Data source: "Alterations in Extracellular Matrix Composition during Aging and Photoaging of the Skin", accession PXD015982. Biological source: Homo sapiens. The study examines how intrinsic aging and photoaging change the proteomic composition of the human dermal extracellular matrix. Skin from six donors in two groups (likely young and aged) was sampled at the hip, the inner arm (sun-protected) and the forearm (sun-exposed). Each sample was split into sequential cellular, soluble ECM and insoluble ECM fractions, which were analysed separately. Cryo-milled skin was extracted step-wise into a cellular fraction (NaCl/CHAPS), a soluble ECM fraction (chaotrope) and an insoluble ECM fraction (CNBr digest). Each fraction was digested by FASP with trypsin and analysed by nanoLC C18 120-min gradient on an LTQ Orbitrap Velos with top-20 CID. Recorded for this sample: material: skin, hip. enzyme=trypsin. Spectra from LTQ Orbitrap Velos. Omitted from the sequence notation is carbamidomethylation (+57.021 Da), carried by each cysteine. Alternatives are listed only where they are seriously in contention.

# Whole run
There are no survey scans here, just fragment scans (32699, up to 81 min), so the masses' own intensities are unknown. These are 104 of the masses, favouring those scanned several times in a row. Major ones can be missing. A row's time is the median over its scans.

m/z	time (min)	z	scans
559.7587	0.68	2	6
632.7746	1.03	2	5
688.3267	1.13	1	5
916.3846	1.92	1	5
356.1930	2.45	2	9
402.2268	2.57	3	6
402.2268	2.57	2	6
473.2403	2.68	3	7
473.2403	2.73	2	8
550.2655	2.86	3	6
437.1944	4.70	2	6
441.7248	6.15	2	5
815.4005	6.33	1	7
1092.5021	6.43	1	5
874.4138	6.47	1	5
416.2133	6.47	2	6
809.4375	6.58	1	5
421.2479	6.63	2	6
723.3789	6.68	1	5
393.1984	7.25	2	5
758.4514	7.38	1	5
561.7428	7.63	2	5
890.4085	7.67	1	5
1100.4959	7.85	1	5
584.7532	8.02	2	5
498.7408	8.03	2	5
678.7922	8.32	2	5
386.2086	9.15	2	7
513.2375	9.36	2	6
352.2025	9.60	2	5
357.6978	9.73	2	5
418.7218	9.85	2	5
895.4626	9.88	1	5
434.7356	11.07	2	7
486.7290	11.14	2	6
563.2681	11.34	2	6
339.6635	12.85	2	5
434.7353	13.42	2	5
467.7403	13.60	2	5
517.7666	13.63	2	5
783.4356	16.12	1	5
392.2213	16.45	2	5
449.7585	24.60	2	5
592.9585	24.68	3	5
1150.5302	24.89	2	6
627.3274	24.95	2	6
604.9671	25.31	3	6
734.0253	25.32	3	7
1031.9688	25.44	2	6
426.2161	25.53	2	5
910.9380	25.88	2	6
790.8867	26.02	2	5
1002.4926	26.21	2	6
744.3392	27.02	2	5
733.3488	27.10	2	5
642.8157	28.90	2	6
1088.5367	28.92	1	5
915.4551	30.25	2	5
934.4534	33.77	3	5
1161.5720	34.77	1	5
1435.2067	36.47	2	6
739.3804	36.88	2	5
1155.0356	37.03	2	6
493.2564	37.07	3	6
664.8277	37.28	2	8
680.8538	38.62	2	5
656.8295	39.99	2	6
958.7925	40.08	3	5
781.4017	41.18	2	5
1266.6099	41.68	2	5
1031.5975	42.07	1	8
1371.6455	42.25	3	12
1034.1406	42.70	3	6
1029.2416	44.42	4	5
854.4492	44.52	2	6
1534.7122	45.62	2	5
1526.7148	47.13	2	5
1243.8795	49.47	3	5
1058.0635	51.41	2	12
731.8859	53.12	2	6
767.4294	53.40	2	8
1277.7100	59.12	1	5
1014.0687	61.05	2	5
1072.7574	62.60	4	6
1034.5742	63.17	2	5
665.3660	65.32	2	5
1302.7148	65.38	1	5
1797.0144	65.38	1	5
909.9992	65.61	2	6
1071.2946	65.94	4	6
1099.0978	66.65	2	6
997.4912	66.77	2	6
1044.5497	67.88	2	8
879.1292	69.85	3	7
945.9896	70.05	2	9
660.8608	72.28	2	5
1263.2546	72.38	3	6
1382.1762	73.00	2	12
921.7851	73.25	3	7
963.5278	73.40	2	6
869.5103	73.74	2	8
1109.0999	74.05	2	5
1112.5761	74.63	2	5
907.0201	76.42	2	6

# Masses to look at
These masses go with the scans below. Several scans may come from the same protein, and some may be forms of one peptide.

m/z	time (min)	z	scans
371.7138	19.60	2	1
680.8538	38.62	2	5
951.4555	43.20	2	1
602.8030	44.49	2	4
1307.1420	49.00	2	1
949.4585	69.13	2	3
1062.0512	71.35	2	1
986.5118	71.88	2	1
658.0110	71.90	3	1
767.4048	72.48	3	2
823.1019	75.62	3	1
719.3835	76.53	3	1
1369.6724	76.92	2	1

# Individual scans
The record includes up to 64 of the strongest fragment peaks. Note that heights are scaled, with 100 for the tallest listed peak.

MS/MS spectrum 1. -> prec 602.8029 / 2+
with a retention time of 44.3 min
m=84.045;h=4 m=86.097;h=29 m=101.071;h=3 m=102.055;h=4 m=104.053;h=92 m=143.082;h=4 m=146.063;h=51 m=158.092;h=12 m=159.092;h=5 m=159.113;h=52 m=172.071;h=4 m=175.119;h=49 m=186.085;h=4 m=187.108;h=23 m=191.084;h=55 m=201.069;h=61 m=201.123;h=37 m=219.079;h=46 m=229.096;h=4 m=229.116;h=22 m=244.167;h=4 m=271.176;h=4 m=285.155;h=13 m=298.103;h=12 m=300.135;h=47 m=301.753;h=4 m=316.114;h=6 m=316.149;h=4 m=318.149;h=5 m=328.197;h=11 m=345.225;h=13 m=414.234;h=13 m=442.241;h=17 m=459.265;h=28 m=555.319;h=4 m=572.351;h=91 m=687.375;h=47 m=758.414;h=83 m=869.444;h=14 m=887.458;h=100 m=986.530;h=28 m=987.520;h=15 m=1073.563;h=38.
Possible peptides:
- MSVEADINGLR 0.99
Source protein: Keratin, type I cytoskeletal 14 (KRT14, P02533) (or a close relative)
Labelled peaks: y1 +R = 175.119 | y3 +GL = 345.225 | y4 +N = 459.265 | y5 +I = 572.351 | y6 +D = 687.375 | y7 +A = 758.414 | y8 +E = 887.458 | y9 +V = 986.530 | y10 +S = 1073.563 | b2 +MS = 219.079 | b3 +V = 318.149 | y1-NH3 = 158.092 | y2-NH3 = 271.176 | y3-NH3 = 328.197 | y4-NH3 = 442.241 | y5-NH3 = 555.319 | y8-H2O = 869.444 | b2-H2O = 201.069 | b3-H2O = 300.135 | a2 = 191.084 | internal SV-CO = 159.113 | internal NG = 172.071 | internal SV = 187.108 | internal VE-CO = 201.123 | internal VE = 229.116 | internal ING = 285.155 | internal EAD-H2O = 298.103 | internal EAD = 316.114 | internal SVE = 316.149 | immonium E-H2O = 84.045 | immonium L/I = 86.097 | immonium E = 102.055 | immonium M = 104.053

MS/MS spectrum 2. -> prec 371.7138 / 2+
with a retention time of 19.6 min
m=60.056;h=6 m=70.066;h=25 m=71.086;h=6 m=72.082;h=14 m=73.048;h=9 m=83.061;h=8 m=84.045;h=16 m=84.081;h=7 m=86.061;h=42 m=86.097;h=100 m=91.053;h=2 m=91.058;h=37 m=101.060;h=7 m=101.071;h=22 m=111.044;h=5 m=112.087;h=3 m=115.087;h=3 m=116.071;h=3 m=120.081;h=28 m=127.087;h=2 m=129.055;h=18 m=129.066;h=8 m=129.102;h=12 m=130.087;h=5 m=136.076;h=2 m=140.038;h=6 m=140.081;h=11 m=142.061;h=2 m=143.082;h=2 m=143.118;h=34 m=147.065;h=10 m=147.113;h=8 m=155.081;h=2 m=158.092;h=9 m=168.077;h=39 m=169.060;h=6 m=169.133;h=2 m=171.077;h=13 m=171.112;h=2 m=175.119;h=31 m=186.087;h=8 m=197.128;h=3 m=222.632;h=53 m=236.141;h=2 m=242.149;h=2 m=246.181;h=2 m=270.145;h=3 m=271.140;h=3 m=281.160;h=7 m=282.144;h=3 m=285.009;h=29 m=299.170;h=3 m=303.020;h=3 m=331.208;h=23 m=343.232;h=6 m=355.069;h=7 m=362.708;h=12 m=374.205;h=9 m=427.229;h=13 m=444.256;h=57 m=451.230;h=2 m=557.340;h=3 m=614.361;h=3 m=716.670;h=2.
Possible peptides:
- QGLP[+15.9949]GVR 0.90
Source protein: Collagen alpha-1(XVI) chain (COL16A1, Q07092)
Labelled peaks: y1 +R = 175.119 | y3 +GV = 331.208 | y4 +P[+15.9949] = 444.256 | y4^2 = 222.632 | y5 +L = 557.340 | y6 +G = 614.361 | b2 +QG = 186.087 | b3 +L = 299.170 | y4-NH3 = 427.229 | b2-H2O = 168.077 | b2-NH3 = 169.060 | b3-H2O = 281.160 | b3-NH3 = 282.144 | b5-H2O = 451.230 | a1 = 101.071 | a2 = 158.092 | prec-H2O^2 = 362.708 | internal P[+15.9949]G-CO = 143.082 | internal GL-CO = 143.118 | internal P[+15.9949]G = 171.077 | internal GL = 171.112 | internal P[+15.9949]GV = 270.145 | immonium P = 70.066 | immonium V = 72.082 | immonium Q-NH3 = 84.045 | immonium L/I = 86.097 | immonium R-NH3 = 112.087

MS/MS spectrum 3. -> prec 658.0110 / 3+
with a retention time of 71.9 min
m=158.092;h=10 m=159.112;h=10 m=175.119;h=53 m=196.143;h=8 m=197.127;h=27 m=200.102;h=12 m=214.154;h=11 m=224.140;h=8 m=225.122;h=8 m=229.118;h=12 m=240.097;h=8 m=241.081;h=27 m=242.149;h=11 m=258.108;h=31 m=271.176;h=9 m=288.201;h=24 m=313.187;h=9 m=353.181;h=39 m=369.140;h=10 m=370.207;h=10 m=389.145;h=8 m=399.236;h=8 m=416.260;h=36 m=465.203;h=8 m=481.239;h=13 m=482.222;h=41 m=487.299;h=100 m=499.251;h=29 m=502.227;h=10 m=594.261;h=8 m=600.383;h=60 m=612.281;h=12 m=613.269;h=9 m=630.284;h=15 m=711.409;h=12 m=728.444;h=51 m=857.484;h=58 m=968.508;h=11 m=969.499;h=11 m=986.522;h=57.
Possible peptides:
- QIQEMIGSVEEQLAQLR 0.99
Source protein: Keratin, type I cytoskeletal 14 (KRT14, P02533) (or a close relative)
Labelled peaks: y1 +R = 175.119 | y2 +L = 288.201 | y3 +Q = 416.260 | y4 +A = 487.299 | y5 +L = 600.383 | y6 +Q = 728.444 | y7 +E = 857.484 | y8 +E = 986.522 | b2 +QI = 242.149 | b3 +Q = 370.207 | b4 +E = 499.251 | b5 +M = 630.284 | y1-NH3 = 158.092 | y2-NH3 = 271.176 | y3-NH3 = 399.236 | y6-NH3 = 711.409 | y8-H2O = 968.508 | y8-NH3 = 969.499 | b2-H2O = 224.140 | b2-NH3 = 225.122 | b3-NH3 = 353.181 | b4-H2O = 481.239 | b4-NH3 = 482.222 | b5-H2O = 612.281 | b5-NH3 = 613.269 | a2 = 214.154 | internal AQ = 200.102 | internal VE = 229.118 | internal QE-H2O = 240.097 | internal QE = 258.108 | internal QLA = 313.187 | internal QEM = 389.145

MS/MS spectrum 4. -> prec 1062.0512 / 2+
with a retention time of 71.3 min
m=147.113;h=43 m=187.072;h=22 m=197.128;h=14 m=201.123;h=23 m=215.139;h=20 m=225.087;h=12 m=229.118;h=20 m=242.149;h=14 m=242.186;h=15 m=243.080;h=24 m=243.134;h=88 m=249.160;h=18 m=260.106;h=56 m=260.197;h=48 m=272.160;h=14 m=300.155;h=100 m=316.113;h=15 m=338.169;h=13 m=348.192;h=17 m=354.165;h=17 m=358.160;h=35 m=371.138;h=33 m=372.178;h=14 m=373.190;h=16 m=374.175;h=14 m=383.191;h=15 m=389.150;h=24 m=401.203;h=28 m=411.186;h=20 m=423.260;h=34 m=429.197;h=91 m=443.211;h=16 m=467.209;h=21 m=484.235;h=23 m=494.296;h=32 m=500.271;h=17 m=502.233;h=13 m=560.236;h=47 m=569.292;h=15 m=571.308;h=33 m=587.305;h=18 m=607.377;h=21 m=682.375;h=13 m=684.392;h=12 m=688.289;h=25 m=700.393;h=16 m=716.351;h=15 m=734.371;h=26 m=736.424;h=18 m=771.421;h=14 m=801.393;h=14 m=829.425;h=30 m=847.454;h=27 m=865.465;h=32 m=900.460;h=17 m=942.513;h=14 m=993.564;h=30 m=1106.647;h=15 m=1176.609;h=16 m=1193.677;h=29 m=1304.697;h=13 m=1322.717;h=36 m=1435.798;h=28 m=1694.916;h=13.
Possible peptides:
- ADLEMQIESLKEELAYLK 0.99
Source protein: Keratin, type I cytoskeletal 14 (KRT14, P02533) (or a close relative)
Labelled peaks: y1 +K = 147.113 | y2 +L = 260.197 | y3 +Y = 423.260 | y4 +A = 494.296 | y5 +L = 607.377 | y6 +E = 736.424 | y7 +E = 865.465 | y8 +K = 993.564 | y9 +L = 1106.647 | y10 +S = 1193.677 | y11 +E = 1322.717 | y12 +I = 1435.798 | y14 +MQ = 1694.916 | b2 +AD = 187.072 | b3 +L = 300.155 | b4 +E = 429.197 | b5 +M = 560.236 | b6 +Q = 688.289 | y2-H2O = 242.186 | y7-H2O = 847.454 | y11-H2O = 1304.697 | b4-H2O = 411.186 | a3 = 272.160 | a4 = 401.203 | internal SL = 201.123 | internal LE-CO = 215.139 | internal DL = 229.118 | internal QI = 242.149 | internal LE = 243.134 | internal MQ = 260.106 | internal LAY = 348.192 | internal EEL-H2O = 354.165 | internal DLE = 358.160 | internal EMQ-H2O = 371.138 | internal EEL = 372.178 | internal MQI = 373.190 | internal LEM = 374.175 | internal EMQ = 389.150 | internal EELA = 443.211 | internal LKEE = 500.271 | internal LEMQ = 502.233

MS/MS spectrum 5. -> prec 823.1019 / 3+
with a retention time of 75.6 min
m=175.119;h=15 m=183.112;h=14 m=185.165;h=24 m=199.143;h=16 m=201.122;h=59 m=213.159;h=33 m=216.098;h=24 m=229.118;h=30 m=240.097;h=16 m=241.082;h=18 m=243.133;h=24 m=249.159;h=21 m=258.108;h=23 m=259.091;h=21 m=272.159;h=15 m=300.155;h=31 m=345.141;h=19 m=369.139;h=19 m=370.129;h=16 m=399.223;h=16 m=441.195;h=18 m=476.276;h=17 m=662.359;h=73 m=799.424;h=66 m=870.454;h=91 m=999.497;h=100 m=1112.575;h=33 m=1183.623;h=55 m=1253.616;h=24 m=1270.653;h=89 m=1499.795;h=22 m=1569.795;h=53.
Possible peptides:
- LSQEEVVLADLSALEAHWSTLR 0.99
Source protein: Microtubule-actin cross-linking factor 1, isoforms 1/2/3/4/5 (MACF1, Q9UPN3)
Labelled peaks: y1 +R = 175.119 | y4 +STL = 476.276 | y5 +W = 662.359 | y6 +H = 799.424 | y7 +A = 870.454 | y8 +E = 999.497 | y9 +L = 1112.575 | y10 +A = 1183.623 | y11 +S = 1270.653 | y14 +ADL = 1569.795 | b2 +LS = 201.122 | y11-NH3 = 1253.616 | b2-H2O = 183.112 | b4-NH3 = 441.195 | internal VL-CO = 185.165 | internal VV = 199.143 | internal VL = 213.159 | internal SQ = 216.098 | internal EV = 229.118 | internal QE-H2O = 240.097 | internal EE-H2O = 241.082 | internal LE = 243.133 | internal QE = 258.108 | internal EE = 259.091 | internal LSA = 272.159 | internal LAD = 300.155 | internal SQE = 345.141 | internal VLAD = 399.223

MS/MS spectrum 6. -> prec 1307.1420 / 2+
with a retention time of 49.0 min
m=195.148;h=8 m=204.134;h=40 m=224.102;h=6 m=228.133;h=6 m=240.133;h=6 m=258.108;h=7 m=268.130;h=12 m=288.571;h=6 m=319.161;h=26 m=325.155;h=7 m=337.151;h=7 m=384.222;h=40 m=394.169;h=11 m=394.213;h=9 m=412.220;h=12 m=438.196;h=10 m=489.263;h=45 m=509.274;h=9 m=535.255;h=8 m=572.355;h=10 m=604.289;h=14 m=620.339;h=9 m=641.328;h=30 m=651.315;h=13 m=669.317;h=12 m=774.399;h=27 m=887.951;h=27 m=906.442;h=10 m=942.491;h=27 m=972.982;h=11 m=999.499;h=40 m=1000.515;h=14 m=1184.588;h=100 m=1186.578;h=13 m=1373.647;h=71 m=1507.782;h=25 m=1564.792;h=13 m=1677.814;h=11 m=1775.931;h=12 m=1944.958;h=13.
Possible peptides:
- GPSGLP[+15.9949]GSP[+15.9949]GPP[+15.9949]GPP[+15.9949]GIQGPAGLDGLDGK 0.65
Source protein: Collagen alpha-1(XVI) chain (COL16A1, Q07092), if the peptide is right
Labelled peaks: y2 +GK = 204.134 | y3 +D = 319.161 | y5 +GL = 489.263 | y6 +D = 604.289 | y8 +GL = 774.399 | y10 +PA = 942.491 | y11 +G = 999.499 | y16 = 1507.782 | y17 +G = 1564.792 | y18 +P[+15.9949] = 1677.814 | y19^2 +P = 887.951 | y21 +P[+15.9949]G = 1944.958 | y21^2 = 972.982 | y26^2 = 1186.578 | b5 = 412.220 | b8 +P[+15.9949]GS = 669.317 | b16 = 1373.647 | b3-H2O = 224.102 | b5-H2O = 394.213 | b8-H2O = 651.315 | a5 = 384.222 | internal P[+15.9949]GS = 258.108 | internal P[+15.9949]GP = 268.130 | internal P[+15.9949]GPP[+15.9949]G = 438.196 | internal PP[+15.9949]GIQ = 509.274

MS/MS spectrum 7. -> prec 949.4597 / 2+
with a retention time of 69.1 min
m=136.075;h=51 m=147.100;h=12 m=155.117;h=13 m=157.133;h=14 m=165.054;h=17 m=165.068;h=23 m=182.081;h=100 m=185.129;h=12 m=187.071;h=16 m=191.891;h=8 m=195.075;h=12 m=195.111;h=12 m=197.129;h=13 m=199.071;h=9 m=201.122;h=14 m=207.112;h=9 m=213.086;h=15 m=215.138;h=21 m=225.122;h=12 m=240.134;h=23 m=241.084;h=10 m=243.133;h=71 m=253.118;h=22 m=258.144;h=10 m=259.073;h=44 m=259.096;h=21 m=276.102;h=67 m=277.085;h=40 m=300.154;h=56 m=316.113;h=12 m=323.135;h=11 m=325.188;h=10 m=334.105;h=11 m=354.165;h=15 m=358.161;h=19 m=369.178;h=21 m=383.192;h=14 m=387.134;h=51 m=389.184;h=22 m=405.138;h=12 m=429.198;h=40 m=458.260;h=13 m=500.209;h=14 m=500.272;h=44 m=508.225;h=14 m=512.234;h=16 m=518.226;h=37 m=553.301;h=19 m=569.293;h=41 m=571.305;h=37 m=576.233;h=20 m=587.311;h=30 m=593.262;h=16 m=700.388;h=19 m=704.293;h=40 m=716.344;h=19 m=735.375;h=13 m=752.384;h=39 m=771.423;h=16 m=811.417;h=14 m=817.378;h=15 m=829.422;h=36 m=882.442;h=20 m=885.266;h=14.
Compared with scan 4, the neutral mass is about 225.18 Da lighter. Recurring here: scan 4's b2, b3 and b4.
Possible peptides:
- ADLEM[+15.9949]QIESLKEELAY 0.99
Source protein: Keratin, type I cytoskeletal 14 (KRT14, P02533) (or a close relative)
Labelled peaks: y1 +Y = 182.081 | y2 +A = 253.118 | y6 = 752.384 | b2 +AD = 187.071 | b3 +L = 300.154 | b4 +E = 429.198 | b5 +M[+15.9949] = 576.233 | b6 +Q = 704.293 | b7 +I = 817.378 | b5-CH4SO = 512.234 | internal DLE = 358.161 | internal M[+15.9949]QI = 389.184 | internal ESLK = 458.260 | internal LKEE = 500.272 | internal LEM[+15.9949]Q = 518.226 | immonium Y = 136.075

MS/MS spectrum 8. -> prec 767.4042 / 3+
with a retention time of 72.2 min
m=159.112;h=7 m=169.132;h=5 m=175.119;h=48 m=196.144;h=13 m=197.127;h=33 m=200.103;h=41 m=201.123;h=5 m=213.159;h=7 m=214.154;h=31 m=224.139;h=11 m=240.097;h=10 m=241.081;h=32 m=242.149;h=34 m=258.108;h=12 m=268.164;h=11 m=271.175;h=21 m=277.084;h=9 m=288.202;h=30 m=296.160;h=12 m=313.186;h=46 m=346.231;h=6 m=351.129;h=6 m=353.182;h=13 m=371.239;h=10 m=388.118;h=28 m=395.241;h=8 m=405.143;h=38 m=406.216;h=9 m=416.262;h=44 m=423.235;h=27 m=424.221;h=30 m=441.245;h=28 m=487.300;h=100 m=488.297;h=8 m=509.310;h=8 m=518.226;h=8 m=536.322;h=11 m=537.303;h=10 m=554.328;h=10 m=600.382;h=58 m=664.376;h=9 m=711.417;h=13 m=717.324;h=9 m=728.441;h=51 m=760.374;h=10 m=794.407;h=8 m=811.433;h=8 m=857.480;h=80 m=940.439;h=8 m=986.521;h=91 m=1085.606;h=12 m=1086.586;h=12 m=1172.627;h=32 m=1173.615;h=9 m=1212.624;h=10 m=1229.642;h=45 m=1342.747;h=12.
Against scan 3, this peptide measures about 328.18 Da heavier. The peaks in common include scan 3's y1, y2, y3, y4, y5, y6, y7 and y8.
Possible peptides:
- QLAQIQEM[+15.9949]IGSVEEQLAQLR 0.99
Source protein: Keratin, type I cytoskeletal 14 (KRT14, P02533) (or a close relative)
Labelled peaks: y1 +R = 175.119 | y2 +L = 288.202 | y3 +Q = 416.262 | y4 +A = 487.300 | y5 +L = 600.382 | y6 +Q = 728.441 | y7 +E = 857.480 | y8 +E = 986.521 | y9 +V = 1085.606 | y10 +S = 1172.627 | y11 +G = 1229.642 | y12 +I = 1342.747 | y19^2 = 1086.586 | b2 +QL = 242.149 | b3 +A = 313.186 | b4 +Q = 441.245 | b5 +I = 554.328 | b7 +QE = 811.433 | y2-NH3 = 271.175 | y6-NH3 = 711.417 | y11-NH3 = 1212.624 | b2-H2O = 224.139 | b3-NH3 = 296.160 | b4-H2O = 423.235 | b4-NH3 = 424.221 | b5-H2O = 536.322 | b5-NH3 = 537.303 | b6-H2O = 664.376 | b7-NH3 = 794.407 | b8-H2O = 940.439 | a2 = 214.154 | internal AQ = 200.103 | internal QE-H2O = 240.097 | internal QE = 258.108 | internal EM[+15.9949] = 277.084 | internal QEM[+15.9949] = 405.143 | internal IQEM[+15.9949] = 518.226

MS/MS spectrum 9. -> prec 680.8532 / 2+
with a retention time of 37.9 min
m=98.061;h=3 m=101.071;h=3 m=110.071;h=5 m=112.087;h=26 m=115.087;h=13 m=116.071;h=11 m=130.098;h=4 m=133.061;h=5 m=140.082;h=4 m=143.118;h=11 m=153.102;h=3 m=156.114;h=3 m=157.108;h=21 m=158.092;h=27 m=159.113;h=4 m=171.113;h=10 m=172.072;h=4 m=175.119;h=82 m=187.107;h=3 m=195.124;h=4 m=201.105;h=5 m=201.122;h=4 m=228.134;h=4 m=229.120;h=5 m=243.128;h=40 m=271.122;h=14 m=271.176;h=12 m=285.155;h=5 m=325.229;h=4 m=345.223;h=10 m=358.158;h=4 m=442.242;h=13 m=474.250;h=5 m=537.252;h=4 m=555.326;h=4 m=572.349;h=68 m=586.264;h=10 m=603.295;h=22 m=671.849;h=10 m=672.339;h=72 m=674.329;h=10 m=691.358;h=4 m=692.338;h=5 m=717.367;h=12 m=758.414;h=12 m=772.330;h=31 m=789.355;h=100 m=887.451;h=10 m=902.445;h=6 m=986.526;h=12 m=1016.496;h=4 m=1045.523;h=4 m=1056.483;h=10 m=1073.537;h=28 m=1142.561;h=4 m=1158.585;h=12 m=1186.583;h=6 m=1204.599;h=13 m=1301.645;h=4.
Against scan 1, the neutral mass is about 156.10 Da heavier. The peaks in common include that scan's y1, y3, y5, y7, y8 and y9. Shifted by that mass: that scan's b3 to 474.250 (b4 here).
Possible peptides:
- RMSVEADINGLR 0.99
Source protein: Keratin, type I cytoskeletal 14 (KRT14, P02533) (or a close relative)
Labelled peaks: y1 +R = 175.119 | y3 +GL = 345.223 | y5 +IN = 572.349 | y7 +AD = 758.414 | y8 +E = 887.451 | y9 +V = 986.526 | y10 +S = 1073.537 | y11 +M = 1204.599 | b4 = 474.250 | b5 +E = 603.295 | b6 +A = 674.329 | b7 +D = 789.355 | b8 +I = 902.445 | b9 +N = 1016.496 | b10^2 +G = 537.252 | b11 +L = 1186.583 | y1-H2O = 157.108 | y1-NH3 = 158.092 | y2-NH3 = 271.176 | y4-NH3 = 442.242 | y5-NH3 = 555.326 | b2-NH3 = 271.122 | b3-NH3 = 358.158 | b5-NH3 = 586.264 | b7-NH3 = 772.330 | b10-NH3 = 1056.483 | a11 = 1158.585 | prec-H2O^2 = 671.849 | prec-NH3^2 = 672.339 | internal GL-CO = 143.118 | internal SV-CO = 159.113 | internal GL = 171.113 | internal NG = 172.072 | internal SV = 187.107 | internal VE-CO = 201.122 | internal IN = 228.134 | internal VE = 229.120 | internal ING = 285.155 | immonium R-NH3 = 112.087

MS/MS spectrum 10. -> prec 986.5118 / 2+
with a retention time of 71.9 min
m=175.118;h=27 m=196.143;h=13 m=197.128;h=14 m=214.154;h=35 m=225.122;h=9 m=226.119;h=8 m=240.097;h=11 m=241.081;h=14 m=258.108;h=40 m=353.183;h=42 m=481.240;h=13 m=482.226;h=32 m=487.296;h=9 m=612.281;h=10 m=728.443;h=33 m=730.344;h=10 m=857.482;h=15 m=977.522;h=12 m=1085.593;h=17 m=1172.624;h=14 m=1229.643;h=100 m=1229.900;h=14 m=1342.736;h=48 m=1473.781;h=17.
Same neutral mass as scan 3, in a different charge state and at about the same time. The peaks in common include scan 3's y1, y4, y6 and y7.
Possible peptides:
- QIQEMIGSVEEQLAQLR 0.99
Source protein: Keratin, type I cytoskeletal 14 (KRT14, P02533) (or a close relative)
Labelled peaks: y1 +R = 175.118 | y4 +AQL = 487.296 | y6 +QL = 728.443 | y7 +E = 857.482 | y9 +VE = 1085.593 | y10 +S = 1172.624 | y11 +G = 1229.643 | y12 +I = 1342.736 | y13 +M = 1473.781 | b2-NH3 = 225.122 | b3-NH3 = 353.183 | b4-H2O = 481.240 | b4-NH3 = 482.226 | b5-H2O = 612.281 | a2 = 214.154 | internal QE-H2O = 240.097 | internal QE = 258.108

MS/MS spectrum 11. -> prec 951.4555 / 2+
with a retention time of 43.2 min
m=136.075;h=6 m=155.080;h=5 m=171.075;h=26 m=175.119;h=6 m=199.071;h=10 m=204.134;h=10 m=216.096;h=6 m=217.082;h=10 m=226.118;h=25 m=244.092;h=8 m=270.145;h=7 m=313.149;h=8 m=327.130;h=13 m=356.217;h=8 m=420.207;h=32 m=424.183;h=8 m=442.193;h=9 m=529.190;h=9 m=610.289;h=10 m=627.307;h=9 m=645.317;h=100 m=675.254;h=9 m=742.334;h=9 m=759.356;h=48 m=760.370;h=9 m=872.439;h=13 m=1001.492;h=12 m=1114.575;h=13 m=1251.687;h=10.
Possible peptides:
- DTQSNELIEINPQSEGK 0.99
Source protein: Collagen alpha-1(XVI) chain (COL16A1, Q07092)
Labelled peaks: y2 +GK = 204.134 | y4 +SE = 420.207 | y6 +PQ = 645.317 | y7 +N = 759.356 | y8 +I = 872.439 | y9 +E = 1001.492 | y10 +I = 1114.575 | b2 +DT = 217.082 | b6 = 675.254 | y6-H2O = 627.307 | y7-NH3 = 742.334 | b2-H2O = 199.071 | b3-H2O = 327.130 | b5-NH3 = 529.190 | internal QS = 216.096 | internal PQ = 226.118 | internal NE = 244.092 | internal PQS = 313.149 | internal ELI = 356.217 | internal PQSE = 442.193

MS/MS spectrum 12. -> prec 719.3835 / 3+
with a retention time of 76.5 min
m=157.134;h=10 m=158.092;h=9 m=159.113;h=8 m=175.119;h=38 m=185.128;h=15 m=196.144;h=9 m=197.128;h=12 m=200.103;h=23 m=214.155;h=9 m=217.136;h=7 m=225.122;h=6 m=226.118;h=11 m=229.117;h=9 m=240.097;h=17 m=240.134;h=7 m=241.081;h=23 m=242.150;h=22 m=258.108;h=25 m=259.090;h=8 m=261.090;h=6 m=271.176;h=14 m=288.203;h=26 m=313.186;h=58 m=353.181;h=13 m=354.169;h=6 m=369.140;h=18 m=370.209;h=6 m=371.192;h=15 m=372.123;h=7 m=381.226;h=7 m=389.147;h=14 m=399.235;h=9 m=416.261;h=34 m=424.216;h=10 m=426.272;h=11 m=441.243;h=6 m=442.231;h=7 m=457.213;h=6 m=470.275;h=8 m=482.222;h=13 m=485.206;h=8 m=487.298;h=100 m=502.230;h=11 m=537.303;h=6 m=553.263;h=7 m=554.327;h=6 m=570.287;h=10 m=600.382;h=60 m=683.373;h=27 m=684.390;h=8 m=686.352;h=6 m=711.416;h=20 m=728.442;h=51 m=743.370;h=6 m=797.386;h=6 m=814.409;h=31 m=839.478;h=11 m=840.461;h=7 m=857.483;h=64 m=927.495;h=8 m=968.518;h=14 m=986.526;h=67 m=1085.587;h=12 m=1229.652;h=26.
Relative to scan 3, the neutral mass is about 184.12 Da heavier. The peaks in common include that scan's y1, y2, y3, y4, y5, y6, y7 and y8. Shifted by that mass: that scan's b2 to 426.272 (b4 here), b3 to 554.327 (b5 here), b4 to 683.373 (b6 here), b5 to 814.409 (b7 here).
Possible peptides:
- LAQIQEMIGSVEEQLAQLR 0.99
Source protein: Keratin, type I cytoskeletal 14 (KRT14, P02533) (or a close relative)
Labelled peaks: y1 +R = 175.119 | y2 +L = 288.203 | y3 +Q = 416.261 | y4 +A = 487.298 | y5 +L = 600.382 | y6 +Q = 728.442 | y7 +E = 857.483 | y8 +E = 986.526 | y9 +V = 1085.587 | y11 +GS = 1229.652 | b2 +LA = 185.128 | b3 +Q = 313.186 | b4 +I = 426.272 | b5 +Q = 554.327 | b6 +E = 683.373 | b7 +M = 814.409 | b8 +I = 927.495 | y1-NH3 = 158.092 | y2-NH3 = 271.176 | y3-NH3 = 399.235 | y4-NH3 = 470.275 | y6-NH3 = 711.416 | y7-H2O = 839.478 | y7-NH3 = 840.461 | y8-H2O = 968.518 | b5-NH3 = 537.303 | b7-NH3 = 797.386 | a2 = 157.134 | internal AQ = 200.103 | internal QI-CO = 214.155 | internal VE = 229.117 | internal QE-H2O = 240.097 | internal EE-H2O = 241.081 | internal QI = 242.150 | internal QE = 258.108 | internal EE = 259.090 | internal EM = 261.090 | internal IQE-H2O = 353.181 | internal QIQ = 370.209 | internal IQE = 371.192 | internal QEM = 389.147 | internal AQIQ = 441.243 | internal EQLA = 442.231 | internal IQEM = 502.230

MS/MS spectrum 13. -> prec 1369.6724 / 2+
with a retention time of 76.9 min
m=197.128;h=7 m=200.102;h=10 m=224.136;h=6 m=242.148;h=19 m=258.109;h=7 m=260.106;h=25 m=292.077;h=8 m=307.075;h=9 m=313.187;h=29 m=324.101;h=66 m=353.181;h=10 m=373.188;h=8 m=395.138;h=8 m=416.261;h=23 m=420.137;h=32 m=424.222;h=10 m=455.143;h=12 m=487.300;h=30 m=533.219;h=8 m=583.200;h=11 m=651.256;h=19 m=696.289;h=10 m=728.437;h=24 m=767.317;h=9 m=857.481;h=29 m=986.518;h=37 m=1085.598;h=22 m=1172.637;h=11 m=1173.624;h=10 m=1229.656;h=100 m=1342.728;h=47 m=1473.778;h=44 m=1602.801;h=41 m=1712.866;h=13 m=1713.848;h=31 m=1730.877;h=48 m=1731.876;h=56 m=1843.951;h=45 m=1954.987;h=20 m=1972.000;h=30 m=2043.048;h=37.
Relative to scan 12, this peptide measures about 582.20 Da heavier. Shared peaks include scan 12's y3, y4, y6, y7, y8, y9 and y11. Shifted by that mass: scan 12's b2 to 767.317 (b6 here).
Possible peptides:
- YCMQLAQIQEMIGSVEEQLAQLR 0.99
Source protein: Keratin, type I cytoskeletal 14 (KRT14, P02533) (or a close relative)
Labelled peaks: y3 +QLR = 416.261 | y4 +A = 487.300 | y6 +QL = 728.437 | y7 +E = 857.481 | y8 +E = 986.518 | y9 +V = 1085.598 | y10 +S = 1172.637 | y11 +G = 1229.656 | y12 +I = 1342.728 | y13 +M = 1473.778 | y14 +E = 1602.801 | y15 +Q = 1730.877 | y16 +I = 1843.951 | y17 +Q = 1972.000 | y18 +A = 2043.048 | b2 +YC = 324.101 | b3 +M = 455.143 | b4 +Q = 583.200 | b5 +L = 696.289 | b6 +A = 767.317 | y15-H2O = 1712.866 | y15-NH3 = 1713.848 | y17-NH3 = 1954.987 | internal AQ = 200.102 | internal QL = 242.148 | internal QE = 258.109 | internal MQ = 260.106 | internal CM = 292.077 | internal QLA = 313.187 | internal MQL = 373.188 | internal CMQ = 420.137 | internal CMQL = 533.219 | y15 iso1 = 1731.876

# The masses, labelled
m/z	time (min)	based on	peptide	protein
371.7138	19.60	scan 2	QGLP[+15.9949]GVR	COL16A1
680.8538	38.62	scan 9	RMSVEADINGLR	KRT14 (or a close relative)
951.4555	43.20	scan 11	DTQSNELIEINPQSEGK	COL16A1
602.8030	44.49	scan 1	MSVEADINGLR	KRT14 (or a close relative)
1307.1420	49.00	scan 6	GPSGLP[+15.9949]GSP[+15.9949]GPP[+15.9949]GPP[+15.9949]GIQGPAGLDGLDGK (uncertain)	COL16A1, if the peptide is right
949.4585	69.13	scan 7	ADLEM[+15.9949]QIESLKEELAY	KRT14 (or a close relative)
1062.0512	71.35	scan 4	ADLEMQIESLKEELAYLK	KRT14 (or a close relative)
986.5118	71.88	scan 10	QIQEMIGSVEEQLAQLR	KRT14 (or a close relative)
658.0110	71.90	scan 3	QIQEMIGSVEEQLAQLR	KRT14 (or a close relative)
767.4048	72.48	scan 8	QLAQIQEM[+15.9949]IGSVEEQLAQLR	KRT14 (or a close relative)
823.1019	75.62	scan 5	LSQEEVVLADLSALEAHWSTLR	MACF1
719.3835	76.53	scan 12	LAQIQEMIGSVEEQLAQLR	KRT14 (or a close relative)
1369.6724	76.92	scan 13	YCMQLAQIQEMIGSVEEQLAQLR	KRT14 (or a close relative)

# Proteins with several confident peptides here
- Scans 1, 3, 4, 7, 8, 9, 10, 12 and 13: 8 peptides of Keratin, type I cytoskeletal 14 (KRT14, P02533). These scans cover residues 211-222, 233-250 and 366-388 of its 472 residues. 2 of the peptides could also come from a close relative.
- Scans 2 and 11: 2 peptides of Collagen alpha-1(XVI) chain (COL16A1, Q07092). These scans cover residues 257-273 and 1505-1511 of its 1604 residues. Scan 6 may belong here too.